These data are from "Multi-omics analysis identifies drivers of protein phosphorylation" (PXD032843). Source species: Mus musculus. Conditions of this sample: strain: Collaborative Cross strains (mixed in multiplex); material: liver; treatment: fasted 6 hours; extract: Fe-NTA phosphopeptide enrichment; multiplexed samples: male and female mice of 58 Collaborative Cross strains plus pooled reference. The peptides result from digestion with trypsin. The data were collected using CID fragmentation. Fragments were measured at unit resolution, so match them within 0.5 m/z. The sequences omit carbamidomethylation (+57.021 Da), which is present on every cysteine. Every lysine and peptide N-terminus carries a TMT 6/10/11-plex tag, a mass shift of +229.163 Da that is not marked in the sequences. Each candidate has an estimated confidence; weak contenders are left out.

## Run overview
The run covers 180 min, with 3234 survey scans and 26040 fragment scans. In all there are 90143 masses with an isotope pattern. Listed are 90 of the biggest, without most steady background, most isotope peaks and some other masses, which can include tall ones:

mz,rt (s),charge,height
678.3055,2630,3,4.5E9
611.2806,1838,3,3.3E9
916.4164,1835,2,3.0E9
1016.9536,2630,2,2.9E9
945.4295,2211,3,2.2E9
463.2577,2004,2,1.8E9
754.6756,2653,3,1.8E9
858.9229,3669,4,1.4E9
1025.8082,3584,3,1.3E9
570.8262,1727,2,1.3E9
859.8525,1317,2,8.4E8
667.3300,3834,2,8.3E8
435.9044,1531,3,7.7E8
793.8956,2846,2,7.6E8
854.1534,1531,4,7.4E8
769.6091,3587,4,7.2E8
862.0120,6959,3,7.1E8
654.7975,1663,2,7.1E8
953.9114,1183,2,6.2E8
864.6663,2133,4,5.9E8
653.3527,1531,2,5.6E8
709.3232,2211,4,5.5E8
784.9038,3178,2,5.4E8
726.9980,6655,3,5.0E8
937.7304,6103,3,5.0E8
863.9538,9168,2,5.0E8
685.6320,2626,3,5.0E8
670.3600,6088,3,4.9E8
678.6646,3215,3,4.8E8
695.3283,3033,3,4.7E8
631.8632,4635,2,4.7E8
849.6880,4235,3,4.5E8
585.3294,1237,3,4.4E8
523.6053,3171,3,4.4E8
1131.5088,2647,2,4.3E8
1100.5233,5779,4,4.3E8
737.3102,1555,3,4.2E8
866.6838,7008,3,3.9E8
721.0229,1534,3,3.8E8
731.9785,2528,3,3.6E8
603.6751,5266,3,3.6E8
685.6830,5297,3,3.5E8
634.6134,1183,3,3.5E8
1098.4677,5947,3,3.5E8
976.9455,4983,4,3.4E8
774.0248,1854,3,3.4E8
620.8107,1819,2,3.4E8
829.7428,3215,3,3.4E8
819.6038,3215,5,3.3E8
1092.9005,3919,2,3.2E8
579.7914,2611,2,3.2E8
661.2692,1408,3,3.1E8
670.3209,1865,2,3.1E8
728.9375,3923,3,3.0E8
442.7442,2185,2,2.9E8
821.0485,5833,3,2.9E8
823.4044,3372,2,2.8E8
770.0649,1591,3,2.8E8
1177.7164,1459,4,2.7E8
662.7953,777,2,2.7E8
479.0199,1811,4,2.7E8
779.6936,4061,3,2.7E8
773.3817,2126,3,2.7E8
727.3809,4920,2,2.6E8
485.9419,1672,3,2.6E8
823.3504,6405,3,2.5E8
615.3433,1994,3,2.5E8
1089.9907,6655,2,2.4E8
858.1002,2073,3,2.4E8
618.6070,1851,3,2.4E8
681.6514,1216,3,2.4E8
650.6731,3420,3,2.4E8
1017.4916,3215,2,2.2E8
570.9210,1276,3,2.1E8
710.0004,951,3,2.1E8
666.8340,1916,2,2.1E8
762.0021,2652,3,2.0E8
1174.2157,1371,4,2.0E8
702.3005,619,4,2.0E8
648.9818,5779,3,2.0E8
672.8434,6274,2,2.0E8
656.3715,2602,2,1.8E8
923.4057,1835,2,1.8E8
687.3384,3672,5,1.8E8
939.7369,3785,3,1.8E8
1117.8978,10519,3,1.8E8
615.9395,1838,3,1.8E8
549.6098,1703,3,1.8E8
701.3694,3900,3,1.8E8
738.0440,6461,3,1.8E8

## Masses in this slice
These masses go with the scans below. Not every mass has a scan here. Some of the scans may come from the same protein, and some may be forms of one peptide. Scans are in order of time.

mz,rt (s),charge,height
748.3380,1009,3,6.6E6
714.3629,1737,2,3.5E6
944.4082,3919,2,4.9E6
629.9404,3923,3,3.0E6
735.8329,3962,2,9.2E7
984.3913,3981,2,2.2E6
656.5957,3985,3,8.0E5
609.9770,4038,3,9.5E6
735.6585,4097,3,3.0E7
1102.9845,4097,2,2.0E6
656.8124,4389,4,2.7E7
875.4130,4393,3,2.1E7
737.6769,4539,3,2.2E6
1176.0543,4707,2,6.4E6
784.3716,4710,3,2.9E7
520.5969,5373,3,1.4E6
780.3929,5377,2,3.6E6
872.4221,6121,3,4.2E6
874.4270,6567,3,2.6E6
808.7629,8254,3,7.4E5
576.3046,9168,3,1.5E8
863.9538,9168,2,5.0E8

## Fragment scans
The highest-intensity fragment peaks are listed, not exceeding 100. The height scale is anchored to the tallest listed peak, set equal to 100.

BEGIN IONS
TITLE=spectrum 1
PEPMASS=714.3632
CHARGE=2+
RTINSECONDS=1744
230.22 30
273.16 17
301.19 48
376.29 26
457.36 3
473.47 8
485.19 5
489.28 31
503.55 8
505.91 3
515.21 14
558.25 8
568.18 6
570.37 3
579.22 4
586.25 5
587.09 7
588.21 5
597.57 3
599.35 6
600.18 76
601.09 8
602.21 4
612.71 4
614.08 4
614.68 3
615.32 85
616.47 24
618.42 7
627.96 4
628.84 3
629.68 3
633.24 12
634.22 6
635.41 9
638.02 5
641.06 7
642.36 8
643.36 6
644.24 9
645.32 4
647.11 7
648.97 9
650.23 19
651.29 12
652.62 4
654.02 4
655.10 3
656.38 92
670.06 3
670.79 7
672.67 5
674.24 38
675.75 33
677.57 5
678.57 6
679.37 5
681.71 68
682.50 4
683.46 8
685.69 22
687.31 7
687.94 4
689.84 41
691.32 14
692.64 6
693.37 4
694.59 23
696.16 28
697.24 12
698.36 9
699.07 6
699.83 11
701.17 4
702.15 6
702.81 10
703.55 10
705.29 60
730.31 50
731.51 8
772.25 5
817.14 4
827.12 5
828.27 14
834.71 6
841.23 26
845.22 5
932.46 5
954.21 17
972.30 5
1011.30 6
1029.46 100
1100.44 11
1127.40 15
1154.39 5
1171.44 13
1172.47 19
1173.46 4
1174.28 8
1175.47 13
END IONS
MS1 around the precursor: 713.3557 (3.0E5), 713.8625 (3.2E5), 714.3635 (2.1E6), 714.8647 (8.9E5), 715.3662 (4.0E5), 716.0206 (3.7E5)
First choice: APSDDGS(+79.97)LK, probability 0.99
Assignments: 376.29 y1; 489.28 y2; 656.38 y3; 828.27 y5; 1127.40 y8; 301.19 b1; 485.19 b3; 600.18 b4; 772.25 b6; 558.25 y3-98; 615.32 y4-98; 730.31 y5-98; 932.46 y7-98; 1029.46 y8-98; 841.23 b7-98; 954.21 b8-98; 273.16 a1; 457.36 a3; 705.29 parent-18^2+; 601.09 b4 isotope; 616.47 y4-98 isotope

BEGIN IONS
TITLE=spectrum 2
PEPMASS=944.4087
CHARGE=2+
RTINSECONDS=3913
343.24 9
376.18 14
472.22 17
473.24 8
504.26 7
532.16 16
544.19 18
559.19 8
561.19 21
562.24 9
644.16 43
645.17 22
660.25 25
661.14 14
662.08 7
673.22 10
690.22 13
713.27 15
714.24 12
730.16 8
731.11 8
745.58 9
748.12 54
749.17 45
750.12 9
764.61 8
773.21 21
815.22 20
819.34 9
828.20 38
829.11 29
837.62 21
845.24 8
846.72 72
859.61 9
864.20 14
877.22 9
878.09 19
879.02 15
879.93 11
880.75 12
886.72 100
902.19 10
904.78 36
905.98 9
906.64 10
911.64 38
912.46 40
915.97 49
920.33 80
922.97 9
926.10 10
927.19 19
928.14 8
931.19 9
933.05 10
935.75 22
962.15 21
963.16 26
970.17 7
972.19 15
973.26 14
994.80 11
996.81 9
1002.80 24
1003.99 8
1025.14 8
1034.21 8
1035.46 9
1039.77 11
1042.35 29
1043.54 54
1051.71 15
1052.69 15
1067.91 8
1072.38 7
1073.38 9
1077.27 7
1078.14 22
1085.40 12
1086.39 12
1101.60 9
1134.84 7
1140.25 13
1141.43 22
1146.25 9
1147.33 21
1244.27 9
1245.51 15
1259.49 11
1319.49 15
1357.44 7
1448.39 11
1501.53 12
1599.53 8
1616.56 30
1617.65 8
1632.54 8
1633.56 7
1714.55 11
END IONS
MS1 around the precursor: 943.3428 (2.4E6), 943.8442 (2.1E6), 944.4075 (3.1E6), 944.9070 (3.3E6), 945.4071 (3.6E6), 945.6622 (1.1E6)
First choice: LEGDS(+79.97)DVDSELEDR, probability 0.95
Assignments: 532.16 y4; 748.12 y6; 962.15 y8; 1077.27 y9; 1244.27 y10; 773.21 y13^2+; 343.24 b1; 472.22 b2; 644.16 b4; 926.10 b6; 1025.14 b7; 1140.25 b8; 730.16 y6-18; 731.11 y6-17; 845.24 y7-18; 1146.25 y10-98; 713.27 b5-98; 828.20 b6-98; 927.19 b7-98; 1042.35 b8-98; 645.17 b4 isotope; 928.14 b7-98 isotope

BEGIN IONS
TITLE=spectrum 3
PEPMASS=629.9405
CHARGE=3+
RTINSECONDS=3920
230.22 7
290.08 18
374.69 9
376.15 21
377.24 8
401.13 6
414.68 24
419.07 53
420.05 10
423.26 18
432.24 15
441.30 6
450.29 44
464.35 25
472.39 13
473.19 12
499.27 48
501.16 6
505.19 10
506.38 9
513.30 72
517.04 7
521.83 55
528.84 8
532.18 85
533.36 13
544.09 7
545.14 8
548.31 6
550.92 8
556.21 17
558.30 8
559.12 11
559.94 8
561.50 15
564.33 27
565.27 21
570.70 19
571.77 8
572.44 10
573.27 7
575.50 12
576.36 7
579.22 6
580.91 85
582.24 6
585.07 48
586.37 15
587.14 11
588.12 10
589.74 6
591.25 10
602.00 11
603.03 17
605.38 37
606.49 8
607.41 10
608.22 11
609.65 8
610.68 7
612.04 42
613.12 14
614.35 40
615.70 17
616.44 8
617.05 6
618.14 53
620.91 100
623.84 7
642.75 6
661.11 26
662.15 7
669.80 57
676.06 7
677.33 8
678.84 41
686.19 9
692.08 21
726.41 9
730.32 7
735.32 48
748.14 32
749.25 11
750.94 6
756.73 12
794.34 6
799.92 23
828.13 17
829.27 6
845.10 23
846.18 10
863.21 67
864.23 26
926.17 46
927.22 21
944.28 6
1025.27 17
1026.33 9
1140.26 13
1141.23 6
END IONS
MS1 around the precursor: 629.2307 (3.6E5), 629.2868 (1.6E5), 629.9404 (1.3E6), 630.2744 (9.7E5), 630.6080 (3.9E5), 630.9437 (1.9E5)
The same neutral mass as scan 2, in a different charge state and at about the same time. Recurring here: that scan's b6, b7, b8, y4 and y6.
First choice: LEGDS(+79.97)DVDSELEDR, probability 0.99
Assignments: 290.08 y2; 419.07 y3; 532.18 y4; 661.11 y5; 748.14 y6; 374.69 y6^2+; 863.21 y7; 432.24 y7^2+; 926.17 b6; 1025.27 b7; 513.30 b7^2+; 1140.26 b8; 570.70 b8^2+; 614.35 b9^2+; 678.84 b10^2+; 735.32 b11^2+; 799.92 b12^2+; 944.28 y8-18; 464.35 b7-98^2+; 521.83 b8-98^2+; 605.38 b9-18^2+; 669.80 b10-18^2+; 686.19 b11-98^2+; 750.94 b12-98^2+; 501.16 a3; 420.05 y3 isotope; 533.36 y4 isotope; 662.15 y5 isotope; 749.25 y6 isotope; 864.23 y7 isotope; 927.22 b6 isotope; 1026.33 b7 isotope; 1141.23 b8 isotope

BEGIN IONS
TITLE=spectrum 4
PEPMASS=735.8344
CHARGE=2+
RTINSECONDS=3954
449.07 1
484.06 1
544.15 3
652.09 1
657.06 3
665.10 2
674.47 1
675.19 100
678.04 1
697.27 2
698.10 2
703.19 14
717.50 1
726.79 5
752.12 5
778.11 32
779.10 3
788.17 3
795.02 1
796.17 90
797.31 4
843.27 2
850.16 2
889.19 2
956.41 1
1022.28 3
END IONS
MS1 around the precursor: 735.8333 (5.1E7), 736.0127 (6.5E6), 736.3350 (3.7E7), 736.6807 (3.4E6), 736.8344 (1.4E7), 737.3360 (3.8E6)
First choice: NS(+79.97)ATIPESDDL, probability 0.98
Assignments: 675.19 y6; 788.17 y7; 796.17 b5; 1022.28 b7; 657.06 y6-18; 484.06 b3-98; 665.10 b4-18; 778.11 b5-18; 726.79 parent-18^2+; 797.31 b5 isotope

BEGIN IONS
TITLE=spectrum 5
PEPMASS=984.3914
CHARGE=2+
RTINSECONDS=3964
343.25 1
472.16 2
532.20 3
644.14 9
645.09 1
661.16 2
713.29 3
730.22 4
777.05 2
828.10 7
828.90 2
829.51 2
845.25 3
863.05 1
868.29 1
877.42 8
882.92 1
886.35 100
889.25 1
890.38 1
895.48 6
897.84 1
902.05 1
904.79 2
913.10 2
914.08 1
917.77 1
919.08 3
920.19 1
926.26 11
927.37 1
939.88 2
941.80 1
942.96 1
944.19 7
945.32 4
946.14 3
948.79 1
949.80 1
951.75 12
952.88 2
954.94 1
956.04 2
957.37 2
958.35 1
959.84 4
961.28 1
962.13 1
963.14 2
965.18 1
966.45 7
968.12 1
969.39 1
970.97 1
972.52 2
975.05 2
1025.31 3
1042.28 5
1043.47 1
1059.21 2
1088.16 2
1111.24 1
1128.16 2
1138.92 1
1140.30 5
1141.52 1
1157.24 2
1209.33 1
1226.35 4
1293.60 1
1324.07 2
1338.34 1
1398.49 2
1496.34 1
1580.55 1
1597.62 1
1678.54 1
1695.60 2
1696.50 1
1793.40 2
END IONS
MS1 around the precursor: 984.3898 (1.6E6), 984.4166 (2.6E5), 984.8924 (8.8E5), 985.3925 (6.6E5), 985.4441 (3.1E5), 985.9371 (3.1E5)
Against scan 2, this peptide measures about 79.97 Da heavier. Shared peaks include scan 2's b2, b6, b7 and y4. Shifted by that mass: scan 2's y6 to 828.10.
First choice: LEGDS(+79.97)DVDS(+79.97)ELEDR, probability 0.99
Assignments: 532.20 y4; 661.16 y5; 828.10 y6; 472.16 b2; 926.26 b6; 1025.31 b7; 730.22 y6-98; 845.25 y7-98; 944.19 y8-98; 1226.35 y10-98; 713.29 b5-98; 927.37 b7-98; 1209.33 b9-98; 1580.55 b12-98; 1695.60 b13-98; 644.14 b4 or y5-17; 945.32 y8-98 isotope; 1696.50 b13-98 isotope

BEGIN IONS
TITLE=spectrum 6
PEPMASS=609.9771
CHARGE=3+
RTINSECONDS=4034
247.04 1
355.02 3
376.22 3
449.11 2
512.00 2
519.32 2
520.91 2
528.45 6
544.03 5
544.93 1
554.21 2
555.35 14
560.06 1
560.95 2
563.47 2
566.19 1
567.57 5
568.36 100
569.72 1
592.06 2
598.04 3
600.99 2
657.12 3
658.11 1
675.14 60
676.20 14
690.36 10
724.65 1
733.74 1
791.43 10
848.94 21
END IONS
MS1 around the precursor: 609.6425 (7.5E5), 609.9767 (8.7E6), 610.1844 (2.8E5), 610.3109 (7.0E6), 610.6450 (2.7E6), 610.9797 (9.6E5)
First choice: KNS(+79.97)ATIPESDDL, probability 0.85; else KNSAT(+79.97)IPESDDL, probability 0.10
Too few site-determining ions to place the modification firmly.
Assignments, taking the likeliest candidate: 675.14 y6; 520.91 b5^2+; 690.36 b8^2+; 791.43 b10^2+; 848.94 b11^2+; 555.35 y10-18^2+; 528.45 b6-98^2+; 568.36 b6-18^2+; 676.20 y6 isotope

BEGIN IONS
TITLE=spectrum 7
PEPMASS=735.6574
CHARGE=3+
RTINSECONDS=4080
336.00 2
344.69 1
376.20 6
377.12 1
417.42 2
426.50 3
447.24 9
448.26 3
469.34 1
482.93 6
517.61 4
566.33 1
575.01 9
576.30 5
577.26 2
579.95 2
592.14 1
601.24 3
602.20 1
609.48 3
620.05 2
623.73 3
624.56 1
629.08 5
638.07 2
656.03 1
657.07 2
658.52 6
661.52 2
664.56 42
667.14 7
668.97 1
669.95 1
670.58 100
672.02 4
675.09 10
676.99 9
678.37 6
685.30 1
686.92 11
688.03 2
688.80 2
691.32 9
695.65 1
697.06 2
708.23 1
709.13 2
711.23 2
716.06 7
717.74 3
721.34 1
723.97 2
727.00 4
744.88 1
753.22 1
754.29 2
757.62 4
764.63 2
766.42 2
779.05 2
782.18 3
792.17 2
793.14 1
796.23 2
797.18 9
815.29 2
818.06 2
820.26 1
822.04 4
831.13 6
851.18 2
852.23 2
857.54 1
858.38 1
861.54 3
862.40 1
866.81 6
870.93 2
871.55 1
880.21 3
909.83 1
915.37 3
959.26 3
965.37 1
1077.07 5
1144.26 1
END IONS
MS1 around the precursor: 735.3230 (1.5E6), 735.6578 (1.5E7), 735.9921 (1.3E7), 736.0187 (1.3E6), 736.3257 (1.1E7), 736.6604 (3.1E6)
First choice: FSHSYLS(+79.97)DS(+79.97)DTEAK, probability 0.85; else FSHS(+79.97)YLSDS(+79.97)DTEAK, probability 0.05
Too few site-determining ions to place the modification firmly.
Assignments, taking the likeliest candidate: 376.20 y1; 447.24 y2; 576.30 y3; 959.26 y6; 601.24 b3; 623.73 b8^2+; 861.54 y6-98; 575.01 b8-98^2+; 658.52 b9-98^2+; 716.06 b10-98^2+; 766.42 b11-98^2+; 831.13 b12-98^2+; 448.26 y2 isotope; 577.26 y3 isotope; 602.20 b3 isotope; 862.40 y6-98 isotope

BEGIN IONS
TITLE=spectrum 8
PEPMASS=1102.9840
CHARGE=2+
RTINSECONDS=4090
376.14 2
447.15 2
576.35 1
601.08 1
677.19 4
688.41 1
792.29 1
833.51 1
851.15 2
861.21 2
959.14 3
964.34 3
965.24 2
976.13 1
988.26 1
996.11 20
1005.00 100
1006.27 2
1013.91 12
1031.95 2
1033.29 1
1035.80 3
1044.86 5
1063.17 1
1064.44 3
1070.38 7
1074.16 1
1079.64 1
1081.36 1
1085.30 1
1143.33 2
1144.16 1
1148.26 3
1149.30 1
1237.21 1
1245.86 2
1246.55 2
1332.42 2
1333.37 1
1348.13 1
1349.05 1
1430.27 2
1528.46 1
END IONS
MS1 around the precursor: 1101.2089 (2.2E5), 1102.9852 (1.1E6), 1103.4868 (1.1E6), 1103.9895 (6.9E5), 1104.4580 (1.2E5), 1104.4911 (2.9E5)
First choice: FSHSYLS(+79.97)DS(+79.97)DTEAK, probability 0.85
Assignments: 677.19 y4; 959.14 y6; 964.34 b6; 1246.55 b8; 861.21 y6-98; 1143.33 y8-98; 1033.29 b7-98; 1148.26 b8-98; 1430.27 b10-98; 965.24 b6 isotope; 1144.16 y8-98 isotope; 1149.30 b8-98 isotope

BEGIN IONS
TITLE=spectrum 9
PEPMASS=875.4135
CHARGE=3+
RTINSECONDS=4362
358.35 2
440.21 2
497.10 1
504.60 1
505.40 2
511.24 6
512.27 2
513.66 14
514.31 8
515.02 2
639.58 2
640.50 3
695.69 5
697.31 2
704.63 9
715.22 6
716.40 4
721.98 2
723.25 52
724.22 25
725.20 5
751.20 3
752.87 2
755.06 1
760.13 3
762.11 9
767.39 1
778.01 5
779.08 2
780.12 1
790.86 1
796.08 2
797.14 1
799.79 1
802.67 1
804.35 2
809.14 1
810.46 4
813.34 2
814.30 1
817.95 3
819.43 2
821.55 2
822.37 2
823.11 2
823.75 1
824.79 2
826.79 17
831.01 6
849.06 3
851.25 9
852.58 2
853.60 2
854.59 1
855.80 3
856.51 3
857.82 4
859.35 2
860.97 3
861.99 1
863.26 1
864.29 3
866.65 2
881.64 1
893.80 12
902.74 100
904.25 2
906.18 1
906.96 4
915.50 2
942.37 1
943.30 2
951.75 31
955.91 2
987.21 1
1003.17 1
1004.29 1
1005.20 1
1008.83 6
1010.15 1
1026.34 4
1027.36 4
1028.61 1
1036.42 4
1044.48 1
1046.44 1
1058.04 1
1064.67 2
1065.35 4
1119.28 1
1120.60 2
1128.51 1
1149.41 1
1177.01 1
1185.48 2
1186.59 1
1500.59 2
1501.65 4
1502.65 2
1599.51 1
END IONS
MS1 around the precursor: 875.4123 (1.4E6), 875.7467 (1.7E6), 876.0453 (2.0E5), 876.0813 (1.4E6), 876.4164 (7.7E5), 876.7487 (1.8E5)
First choice: PLAPDPS(+79.97)DDEHDPVDSISRPR, probability 0.99
Assignments: 515.02 y4; 715.22 y6; 1026.34 y9; 513.66 y9^2+; 704.63 y12^2+; 762.11 y13^2+; 902.74 y15^2+; 951.75 y16^2+; 511.24 b3; 723.25 b5; 813.34 y7-17; 893.80 y15-18^2+; 751.20 b12-98^2+; 849.06 b14-98^2+; 512.27 b3 isotope; 716.40 y6 isotope; 724.22 b5 isotope; 814.30 y7-17 isotope

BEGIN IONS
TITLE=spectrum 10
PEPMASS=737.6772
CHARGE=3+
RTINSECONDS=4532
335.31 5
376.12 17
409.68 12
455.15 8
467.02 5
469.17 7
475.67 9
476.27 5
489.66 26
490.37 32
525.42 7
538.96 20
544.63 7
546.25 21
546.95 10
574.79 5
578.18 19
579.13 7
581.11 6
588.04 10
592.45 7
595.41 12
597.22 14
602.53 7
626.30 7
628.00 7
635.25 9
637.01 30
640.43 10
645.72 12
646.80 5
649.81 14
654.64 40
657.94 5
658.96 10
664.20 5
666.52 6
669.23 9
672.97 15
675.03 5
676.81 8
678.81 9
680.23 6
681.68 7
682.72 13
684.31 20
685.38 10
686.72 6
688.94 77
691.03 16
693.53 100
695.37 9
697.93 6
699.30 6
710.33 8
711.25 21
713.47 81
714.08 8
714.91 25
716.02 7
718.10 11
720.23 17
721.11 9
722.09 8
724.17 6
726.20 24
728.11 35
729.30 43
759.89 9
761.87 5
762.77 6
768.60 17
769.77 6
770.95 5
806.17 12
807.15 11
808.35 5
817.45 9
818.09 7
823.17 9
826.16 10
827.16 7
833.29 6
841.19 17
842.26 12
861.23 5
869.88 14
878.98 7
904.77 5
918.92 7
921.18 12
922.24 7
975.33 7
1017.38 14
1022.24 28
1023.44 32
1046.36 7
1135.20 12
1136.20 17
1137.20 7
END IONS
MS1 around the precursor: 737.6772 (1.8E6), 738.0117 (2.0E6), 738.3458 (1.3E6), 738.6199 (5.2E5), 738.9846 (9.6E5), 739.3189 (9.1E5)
First choice: VAS(+79.97)GSDLHLTDIDSDSNR, probability 0.80; else VASGS(+79.97)DLHLTDIDSDSNR, probability 0.20
Too few site-determining ions to place the modification firmly.
Assignments, taking the likeliest candidate: 376.12 y3; 578.18 y5; 806.17 y7; 637.01 y11^2+; 693.53 y12^2+; 711.25 b5; 538.96 b8^2+; 595.41 b9^2+; 645.72 b10^2+; 759.89 b12^2+; 817.45 b13^2+; 469.17 b3-98; 489.66 b8-98^2+; 546.25 b9-98^2+; 654.64 b11-98^2+; 768.60 b13-98^2+; 579.13 y5 isotope

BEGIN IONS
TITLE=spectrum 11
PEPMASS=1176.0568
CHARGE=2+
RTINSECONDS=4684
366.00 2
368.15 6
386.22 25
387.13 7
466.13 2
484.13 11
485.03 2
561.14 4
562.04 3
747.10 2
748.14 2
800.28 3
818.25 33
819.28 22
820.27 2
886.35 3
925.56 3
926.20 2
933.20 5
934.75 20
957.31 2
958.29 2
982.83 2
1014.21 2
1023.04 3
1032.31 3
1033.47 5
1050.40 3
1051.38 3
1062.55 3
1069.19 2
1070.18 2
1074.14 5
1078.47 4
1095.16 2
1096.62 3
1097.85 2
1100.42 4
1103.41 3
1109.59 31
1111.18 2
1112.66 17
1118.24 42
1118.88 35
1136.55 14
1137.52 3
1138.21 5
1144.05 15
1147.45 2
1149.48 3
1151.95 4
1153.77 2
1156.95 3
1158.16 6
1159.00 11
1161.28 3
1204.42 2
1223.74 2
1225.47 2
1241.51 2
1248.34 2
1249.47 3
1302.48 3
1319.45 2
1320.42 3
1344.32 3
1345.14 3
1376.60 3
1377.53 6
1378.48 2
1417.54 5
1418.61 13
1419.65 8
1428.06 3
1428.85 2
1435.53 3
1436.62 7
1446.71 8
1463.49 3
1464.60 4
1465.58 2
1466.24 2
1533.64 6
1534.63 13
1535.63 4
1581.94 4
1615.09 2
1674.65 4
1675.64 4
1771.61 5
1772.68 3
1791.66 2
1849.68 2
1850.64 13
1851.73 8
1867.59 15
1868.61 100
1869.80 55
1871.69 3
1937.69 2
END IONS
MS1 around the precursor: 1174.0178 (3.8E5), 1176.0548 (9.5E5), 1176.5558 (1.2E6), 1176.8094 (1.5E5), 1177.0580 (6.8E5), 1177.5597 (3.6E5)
First choice: SS(+79.97)PPPLSGASEVDAGELGSER, probability 0.90; else S(+79.97)SPPPLSGASEVDAGELGSER, probability 0.10
Too few site-determining ions to place the modification firmly.
Assignments, taking the likeliest candidate: 561.14 y5; 818.25 y8; 1376.60 y14; 934.75 y19^2+; 484.13 b2; 1103.41 b9; 1418.61 b12; 1533.64 b13; 800.28 y8-18; 386.22 b2-98; 466.13 b2-18; 957.31 b7-18; 1435.53 b13-98; 387.13 b2-98 isotope; 485.03 b2 isotope; 819.28 y8 isotope; 1419.65 b12 isotope

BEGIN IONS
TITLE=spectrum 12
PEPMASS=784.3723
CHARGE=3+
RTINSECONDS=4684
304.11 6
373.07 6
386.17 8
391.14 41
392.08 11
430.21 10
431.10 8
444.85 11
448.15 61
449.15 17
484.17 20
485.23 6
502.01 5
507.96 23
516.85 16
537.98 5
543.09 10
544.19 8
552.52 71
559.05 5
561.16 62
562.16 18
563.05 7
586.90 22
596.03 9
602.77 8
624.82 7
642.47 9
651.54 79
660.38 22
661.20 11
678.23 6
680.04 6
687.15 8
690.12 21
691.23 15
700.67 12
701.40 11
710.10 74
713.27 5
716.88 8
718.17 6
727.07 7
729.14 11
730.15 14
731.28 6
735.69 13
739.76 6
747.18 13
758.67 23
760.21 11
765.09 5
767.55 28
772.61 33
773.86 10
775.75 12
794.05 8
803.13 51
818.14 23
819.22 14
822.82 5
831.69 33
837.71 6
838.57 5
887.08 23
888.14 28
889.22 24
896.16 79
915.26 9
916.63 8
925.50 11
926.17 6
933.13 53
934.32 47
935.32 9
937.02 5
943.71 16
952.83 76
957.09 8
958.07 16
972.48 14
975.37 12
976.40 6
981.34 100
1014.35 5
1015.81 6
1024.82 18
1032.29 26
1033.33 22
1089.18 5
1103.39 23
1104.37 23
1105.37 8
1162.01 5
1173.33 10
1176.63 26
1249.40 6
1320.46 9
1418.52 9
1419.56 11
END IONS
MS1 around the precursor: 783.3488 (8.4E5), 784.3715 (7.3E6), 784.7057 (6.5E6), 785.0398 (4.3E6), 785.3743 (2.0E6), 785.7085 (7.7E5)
The same neutral mass as scan 11, at another charge and at about the same time. Recurring here: scan 11's b2, b9, b12, y5 and y8.
First choice: SS(+79.97)PPPLSGASEVDAGELGSER, probability 0.85; else S(+79.97)SPPPLSGASEVDAGELGSER, probability 0.10
Too few site-determining ions to place the modification firmly.
Assignments, taking the likeliest candidate: 304.11 y2; 391.14 y3; 448.15 y4; 561.16 y5; 690.12 y6; 747.18 y7; 818.14 y8; 933.13 y9; 624.82 y12^2+; 484.17 b2; 678.23 b4; 888.14 b6; 1103.39 b9; 596.03 b10^2+; 1418.52 b12; 710.10 b12^2+; 767.55 b13^2+; 803.13 b14^2+; 831.69 b15^2+; 896.16 b16^2+; 952.83 b17^2+; 981.34 b18^2+; 1024.82 b19^2+; 373.07 y3-18; 543.09 y5-18; 729.14 y7-18; 730.15 y7-17; 915.26 y9-18; 386.17 b2-98; 1320.46 b12-98; 700.67 b12-18^2+; 718.17 b13-98^2+; 660.38 y13^2+ or b11^2+; 975.37 b7 or b19-98^2+; 1032.29 y10 or b8; 392.08 y3 isotope; 449.15 y4 isotope; 485.23 b2 isotope; 562.16 y5 isotope; 731.28 y7-17 isotope; 819.22 y8 isotope

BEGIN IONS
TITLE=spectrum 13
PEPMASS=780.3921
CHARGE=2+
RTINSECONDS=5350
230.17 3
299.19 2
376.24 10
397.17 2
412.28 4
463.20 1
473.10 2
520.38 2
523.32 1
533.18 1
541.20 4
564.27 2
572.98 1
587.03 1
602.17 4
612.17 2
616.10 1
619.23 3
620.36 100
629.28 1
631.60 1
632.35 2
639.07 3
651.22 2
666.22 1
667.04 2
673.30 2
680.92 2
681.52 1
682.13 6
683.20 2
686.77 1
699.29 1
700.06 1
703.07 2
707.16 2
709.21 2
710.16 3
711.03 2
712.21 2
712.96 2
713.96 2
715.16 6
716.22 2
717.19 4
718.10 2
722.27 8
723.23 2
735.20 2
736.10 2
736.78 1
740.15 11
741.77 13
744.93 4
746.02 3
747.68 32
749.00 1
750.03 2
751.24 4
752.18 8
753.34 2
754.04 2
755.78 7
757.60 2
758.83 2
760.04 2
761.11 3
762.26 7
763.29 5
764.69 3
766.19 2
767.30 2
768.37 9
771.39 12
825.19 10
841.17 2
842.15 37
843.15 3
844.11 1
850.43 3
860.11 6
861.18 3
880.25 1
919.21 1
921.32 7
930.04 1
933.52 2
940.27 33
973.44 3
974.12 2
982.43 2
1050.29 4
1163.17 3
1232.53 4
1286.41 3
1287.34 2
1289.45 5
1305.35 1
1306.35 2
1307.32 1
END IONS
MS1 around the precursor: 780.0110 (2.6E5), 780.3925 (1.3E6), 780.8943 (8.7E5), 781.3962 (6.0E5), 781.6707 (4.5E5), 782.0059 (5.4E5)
First choice: S(+79.97)IEADDPFK, probability 0.99
Assignments: 376.24 y1; 620.36 y3; 850.43 y5; 921.32 y6; 1050.29 y7; 397.17 b1; 639.07 b3; 710.16 b4; 825.19 b5; 940.27 b6; 717.19 y4-18; 412.28 b2-98; 541.20 b3-98; 612.17 b4-98; 842.15 b6-98; 771.39 parent-18^2+; 718.10 y4-18 isotope; 843.15 b6-98 isotope

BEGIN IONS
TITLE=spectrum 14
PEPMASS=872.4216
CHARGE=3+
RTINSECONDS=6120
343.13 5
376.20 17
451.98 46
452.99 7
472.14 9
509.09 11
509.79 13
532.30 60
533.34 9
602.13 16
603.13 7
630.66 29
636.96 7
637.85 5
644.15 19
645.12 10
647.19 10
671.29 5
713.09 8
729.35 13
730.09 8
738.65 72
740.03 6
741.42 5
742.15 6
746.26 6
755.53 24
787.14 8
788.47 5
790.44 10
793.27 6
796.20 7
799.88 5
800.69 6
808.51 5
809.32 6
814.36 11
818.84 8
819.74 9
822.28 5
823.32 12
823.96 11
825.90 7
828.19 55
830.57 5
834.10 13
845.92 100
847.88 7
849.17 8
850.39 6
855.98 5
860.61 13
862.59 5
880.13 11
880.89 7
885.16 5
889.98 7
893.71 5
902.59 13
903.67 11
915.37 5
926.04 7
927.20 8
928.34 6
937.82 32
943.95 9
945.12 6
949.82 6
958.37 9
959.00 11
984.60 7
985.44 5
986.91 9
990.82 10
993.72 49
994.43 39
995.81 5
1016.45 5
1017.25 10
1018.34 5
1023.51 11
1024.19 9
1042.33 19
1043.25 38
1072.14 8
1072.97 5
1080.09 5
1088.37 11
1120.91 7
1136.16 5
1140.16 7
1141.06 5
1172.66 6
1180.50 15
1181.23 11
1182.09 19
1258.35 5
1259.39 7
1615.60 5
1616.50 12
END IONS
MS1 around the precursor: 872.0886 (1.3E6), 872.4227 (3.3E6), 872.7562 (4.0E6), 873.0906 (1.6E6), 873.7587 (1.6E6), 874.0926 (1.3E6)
Compared with scan 2, the neutral mass is about 727.44 Da heavier. Shared peaks include scan 2's b1, b2 and b4.
First choice: LEGDS(+79.97)DVDSELEDRVDGVK, probability 0.75; else LEGDSDVDS(+79.97)ELEDRVDGVK, probability 0.25
Too few site-determining ions to place the modification firmly.
Assignments, taking the likeliest candidate: 376.20 y1; 532.30 y3; 647.19 y4; 746.26 y5; 902.59 y6; 451.98 y6^2+; 630.66 y9^2+; 738.65 y11^2+; 845.92 y13^2+; 986.91 y15^2+; 343.13 b1; 472.14 b2; 644.15 b4; 799.88 b12^2+; 937.82 y15-98^2+; 1023.51 y17-98^2+; 793.27 b5-18; 828.19 b6-98; 1615.60 b13-98; 808.51 b13-98^2+; 993.72 b16-98^2+; 729.35 y5-17 or y11-18^2+; 1042.33 b16^2+ or b8-98; 533.34 y3 isotope; 645.12 b4 isotope

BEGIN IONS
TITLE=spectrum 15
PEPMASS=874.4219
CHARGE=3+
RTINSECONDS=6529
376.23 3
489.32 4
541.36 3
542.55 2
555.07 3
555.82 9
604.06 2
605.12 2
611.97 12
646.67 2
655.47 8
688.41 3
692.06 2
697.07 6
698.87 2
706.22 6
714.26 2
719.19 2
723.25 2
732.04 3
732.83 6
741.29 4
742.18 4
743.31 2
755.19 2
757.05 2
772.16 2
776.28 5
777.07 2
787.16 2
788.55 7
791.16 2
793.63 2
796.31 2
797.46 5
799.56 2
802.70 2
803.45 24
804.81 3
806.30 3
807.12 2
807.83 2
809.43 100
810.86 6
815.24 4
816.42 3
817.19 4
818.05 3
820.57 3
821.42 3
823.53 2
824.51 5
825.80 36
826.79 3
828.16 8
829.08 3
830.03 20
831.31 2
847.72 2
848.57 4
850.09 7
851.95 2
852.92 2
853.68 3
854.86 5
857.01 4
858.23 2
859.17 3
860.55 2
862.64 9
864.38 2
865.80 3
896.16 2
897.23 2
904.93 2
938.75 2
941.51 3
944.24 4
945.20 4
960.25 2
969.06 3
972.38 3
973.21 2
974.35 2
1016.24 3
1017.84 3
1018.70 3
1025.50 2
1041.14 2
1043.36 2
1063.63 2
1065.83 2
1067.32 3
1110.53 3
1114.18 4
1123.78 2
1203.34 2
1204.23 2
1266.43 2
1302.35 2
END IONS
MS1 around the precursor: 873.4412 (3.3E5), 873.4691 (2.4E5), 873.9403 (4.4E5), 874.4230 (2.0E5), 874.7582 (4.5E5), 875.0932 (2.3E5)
First choice: GSIILDSGHLSTAS(+79.97)S(+79.97)SDDLK, probability 0.40; else GSIILDSGHLSTAS(+79.97)SS(+79.97)DDLK, probability 0.15; else GSIILDSGHLST(+79.97)ASS(+79.97)SDDLK, probability 0.10; else GSIILDSGHLSTASS(+79.97)S(+79.97)DDLK, probability 0.10
Too few site-determining ions to place the modification firmly.
Assignments, taking the likeliest candidate: 376.23 y1; 489.32 y2; 806.30 y5; 825.80 y12^2+; 611.97 b10^2+; 655.47 b11^2+; 807.12 y5 isotope

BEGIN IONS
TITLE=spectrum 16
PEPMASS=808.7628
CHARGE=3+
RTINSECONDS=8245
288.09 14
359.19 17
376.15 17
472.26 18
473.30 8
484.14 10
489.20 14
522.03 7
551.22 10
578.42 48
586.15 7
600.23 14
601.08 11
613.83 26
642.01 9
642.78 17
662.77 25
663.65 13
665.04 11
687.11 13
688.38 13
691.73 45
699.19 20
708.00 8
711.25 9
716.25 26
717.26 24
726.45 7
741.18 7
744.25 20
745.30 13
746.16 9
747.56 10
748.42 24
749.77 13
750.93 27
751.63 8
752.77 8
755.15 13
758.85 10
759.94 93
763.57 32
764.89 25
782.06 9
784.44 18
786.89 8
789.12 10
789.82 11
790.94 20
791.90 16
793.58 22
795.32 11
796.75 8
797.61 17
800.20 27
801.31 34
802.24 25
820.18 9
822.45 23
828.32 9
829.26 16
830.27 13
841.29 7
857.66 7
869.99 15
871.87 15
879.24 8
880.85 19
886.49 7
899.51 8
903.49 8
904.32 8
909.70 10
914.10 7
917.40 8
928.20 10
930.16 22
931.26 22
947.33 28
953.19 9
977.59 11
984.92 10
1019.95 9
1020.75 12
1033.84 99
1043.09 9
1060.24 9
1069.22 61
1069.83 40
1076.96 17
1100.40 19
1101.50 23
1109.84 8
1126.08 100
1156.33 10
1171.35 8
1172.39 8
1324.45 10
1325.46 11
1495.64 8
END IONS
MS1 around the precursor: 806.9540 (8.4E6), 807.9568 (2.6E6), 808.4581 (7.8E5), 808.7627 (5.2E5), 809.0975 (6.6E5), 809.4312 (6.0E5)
First choice: AGSATVLSGS(+79.97)IAGLEGGSQLALR, probability 0.55; else AGSATVLS(+79.97)GSIAGLEGGSQLALR, probability 0.35; else AGS(+79.97)ATVLSGSIAGLEGGSQLALR, probability 0.05; else AGSAT(+79.97)VLSGSIAGLEGGSQLALR, probability 0.05
Too few site-determining ions to place the modification firmly.
Assignments, taking the likeliest candidate: 288.09 y2; 359.19 y3; 472.26 y4; 600.23 y5; 687.11 y6; 744.25 y7; 801.31 y8; 1100.40 y11; 1171.35 y12; 586.15 y12^2+; 716.25 b6; 829.26 b7; 1324.45 b12; 662.77 b12^2+; 691.73 b13^2+; 841.29 b16^2+; 1069.22 b21^2+; 578.42 b11-98^2+; 613.83 b12-98^2+; 763.57 b15-98^2+; 928.20 b19-98^2+; 1019.95 b21-98^2+; 984.92 y21-98^2+ or b20-98^2+; 1033.84 y21^2+ or b20^2+

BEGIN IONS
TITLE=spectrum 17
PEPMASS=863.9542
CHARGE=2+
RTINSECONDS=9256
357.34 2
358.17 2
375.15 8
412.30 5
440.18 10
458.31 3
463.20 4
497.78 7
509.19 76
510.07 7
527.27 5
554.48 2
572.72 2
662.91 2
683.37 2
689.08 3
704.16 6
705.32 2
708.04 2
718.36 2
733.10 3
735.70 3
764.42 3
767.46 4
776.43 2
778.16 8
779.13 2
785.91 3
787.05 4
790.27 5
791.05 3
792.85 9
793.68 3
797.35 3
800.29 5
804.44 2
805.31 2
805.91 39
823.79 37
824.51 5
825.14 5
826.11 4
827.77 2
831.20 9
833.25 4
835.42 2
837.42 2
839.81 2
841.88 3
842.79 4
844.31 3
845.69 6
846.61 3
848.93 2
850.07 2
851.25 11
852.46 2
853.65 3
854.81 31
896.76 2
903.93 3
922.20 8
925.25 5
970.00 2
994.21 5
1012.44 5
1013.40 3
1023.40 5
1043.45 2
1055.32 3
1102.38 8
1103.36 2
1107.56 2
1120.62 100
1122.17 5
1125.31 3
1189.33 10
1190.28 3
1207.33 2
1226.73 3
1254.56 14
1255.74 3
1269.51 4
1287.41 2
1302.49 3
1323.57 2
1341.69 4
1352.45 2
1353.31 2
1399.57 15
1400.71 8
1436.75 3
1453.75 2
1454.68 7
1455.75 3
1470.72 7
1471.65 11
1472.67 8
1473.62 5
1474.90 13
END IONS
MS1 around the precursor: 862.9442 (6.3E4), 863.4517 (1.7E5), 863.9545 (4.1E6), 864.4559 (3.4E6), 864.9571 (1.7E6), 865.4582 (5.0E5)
First choice: PLS(+79.97)PTAFSLESLR, probability 0.95
Assignments: 375.15 y3; 851.25 y7; 1120.62 y10; 1287.41 y11; 440.18 b2; 805.31 b5; 1352.45 b10; 833.25 y7-18; 1102.38 y10-18; 1189.33 y11-98; 1269.51 y11-18; 1302.49 y12-98; 509.19 b3-98; 925.25 b7-98; 1012.44 b8-98; 1254.56 b10-98; 1341.69 b11-98; 1454.68 b12-98; 412.30 a2; 854.81 parent-18^2+; 510.07 b3-98 isotope; 1013.40 b8-98 isotope; 1190.28 y11-98 isotope; 1255.74 b10-98 isotope; 1353.31 b10 isotope; 1455.75 b12-98 isotope

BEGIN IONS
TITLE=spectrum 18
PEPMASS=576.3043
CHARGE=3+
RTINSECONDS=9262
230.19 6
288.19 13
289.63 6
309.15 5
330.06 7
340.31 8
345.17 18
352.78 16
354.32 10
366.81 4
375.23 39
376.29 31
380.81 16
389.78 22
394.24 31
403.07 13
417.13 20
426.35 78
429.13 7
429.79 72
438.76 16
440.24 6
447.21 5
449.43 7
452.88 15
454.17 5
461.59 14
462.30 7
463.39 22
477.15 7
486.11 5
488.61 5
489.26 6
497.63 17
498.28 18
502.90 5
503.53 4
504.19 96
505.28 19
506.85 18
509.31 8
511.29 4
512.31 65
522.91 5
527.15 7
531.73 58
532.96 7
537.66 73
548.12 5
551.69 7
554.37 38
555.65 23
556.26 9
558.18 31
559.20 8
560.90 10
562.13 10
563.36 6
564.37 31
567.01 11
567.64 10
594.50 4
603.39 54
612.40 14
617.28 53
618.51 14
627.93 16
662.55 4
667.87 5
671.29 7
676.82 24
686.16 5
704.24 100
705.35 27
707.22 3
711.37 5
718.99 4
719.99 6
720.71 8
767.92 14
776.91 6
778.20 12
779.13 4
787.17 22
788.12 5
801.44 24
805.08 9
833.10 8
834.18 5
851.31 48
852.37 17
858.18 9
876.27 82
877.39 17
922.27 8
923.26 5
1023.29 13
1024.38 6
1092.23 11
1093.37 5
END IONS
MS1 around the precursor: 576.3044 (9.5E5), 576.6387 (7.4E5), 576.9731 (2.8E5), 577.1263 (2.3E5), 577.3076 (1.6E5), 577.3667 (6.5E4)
The same neutral mass as scan 17, at another charge and at about the same time. Shared peaks include that scan's b2, y3 and y7.
First choice: PLS(+79.97)PTAFSLESLR, probability 0.85; else PLSPT(+79.97)AFSLESLR, probability 0.15
Too few site-determining ions to place the modification firmly.
Assignments, taking the likeliest candidate: 288.19 y2; 375.23 y3; 504.19 y4; 617.28 y5; 352.78 y6^2+; 851.31 y7; 426.35 y7^2+; 922.27 y8; 461.59 y8^2+; 560.90 y10^2+; 440.24 b2; 876.27 b6; 438.76 b6^2+; 555.65 b8^2+; 612.40 b9^2+; 676.82 b10^2+; 720.71 b11^2+; 776.91 b12^2+; 509.31 b3-98; 389.78 b6-98^2+; 429.79 b6-18^2+; 463.39 b7-98^2+; 506.85 b8-98^2+; 603.39 b9-18^2+; 627.93 b10-98^2+; 671.29 b11-98^2+; 767.92 b12-18^2+; 512.31 y9^2+ or b7^2+; 704.24 b4 or y6; 1023.29 y9 or b7; 505.28 y4 isotope; 852.37 y7 isotope; 877.39 b6 isotope; 923.26 y8 isotope

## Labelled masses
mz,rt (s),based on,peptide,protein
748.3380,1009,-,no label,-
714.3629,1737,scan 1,APSDDGS(+79.97)LK,Myo18a
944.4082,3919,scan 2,LEGDS(+79.97)DVDSELEDR,Myo18a
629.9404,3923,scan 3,LEGDS(+79.97)DVDSELEDR,Myo18a
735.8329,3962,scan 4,NS(+79.97)ATIPESDDL,Hal
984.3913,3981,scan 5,LEGDS(+79.97)DVDS(+79.97)ELEDR,Myo18a
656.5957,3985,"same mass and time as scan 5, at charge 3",LEGDS(+79.97)DVDS(+79.97)ELEDR,Myo18a
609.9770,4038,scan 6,KNS(+79.97)ATIPESDDL (site uncertain),Hal
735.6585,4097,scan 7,FSHSYLS(+79.97)DS(+79.97)DTEAK (site uncertain),Myo18a
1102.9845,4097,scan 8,FSHSYLS(+79.97)DS(+79.97)DTEAK,Myo18a
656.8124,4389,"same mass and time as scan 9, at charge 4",PLAPDPS(+79.97)DDEHDPVDSISRPR,Myo18a
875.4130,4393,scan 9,PLAPDPS(+79.97)DDEHDPVDSISRPR,Myo18a
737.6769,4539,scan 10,VAS(+79.97)GSDLHLTDIDSDSNR (site uncertain),Myo18a
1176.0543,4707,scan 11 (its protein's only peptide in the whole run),SS(+79.97)PPPLSGASEVDAGELGSER (site uncertain),Dpy19l1 (rests on one peptide)
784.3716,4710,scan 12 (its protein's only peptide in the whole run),SS(+79.97)PPPLSGASEVDAGELGSER (site uncertain),Dpy19l1 (rests on one peptide)
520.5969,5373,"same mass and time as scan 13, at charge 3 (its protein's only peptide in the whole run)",S(+79.97)IEADDPFK,Smoc1 (rests on one peptide)
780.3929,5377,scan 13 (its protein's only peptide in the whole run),S(+79.97)IEADDPFK,Smoc1 (rests on one peptide)
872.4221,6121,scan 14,LEGDS(+79.97)DVDSELEDRVDGVK (site uncertain),Myo18a
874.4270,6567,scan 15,GSIILDSGHLSTAS(+79.97)S(+79.97)SDDLK (only a guess),"Myo18a, if the peptide is right"
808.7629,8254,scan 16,AGSATVLSGS(+79.97)IAGLEGGSQLALR (site uncertain),Myo18a
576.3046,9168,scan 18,PLS(+79.97)PTAFSLESLR (site uncertain),Hal
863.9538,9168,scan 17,PLS(+79.97)PTAFSLESLR,Hal

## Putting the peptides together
- Scans 1, 2, 3, 5, 7, 8, 9, 10, 14 and 16: 7 peptides of Unconventional myosin-XVIIIa (Myo18a, Q9JMH9). These scans cover residues 70-87, 974-996, 1962-1980, 1992-2000 and 2010-2044 of its 2050 residues. Scan 15 may belong here too.
- Scans 4, 6, 17 and 18: 3 peptides of Histidine ammonia-lyase (Hal, P35492). These scans cover residues 633-657 of its 657 residues.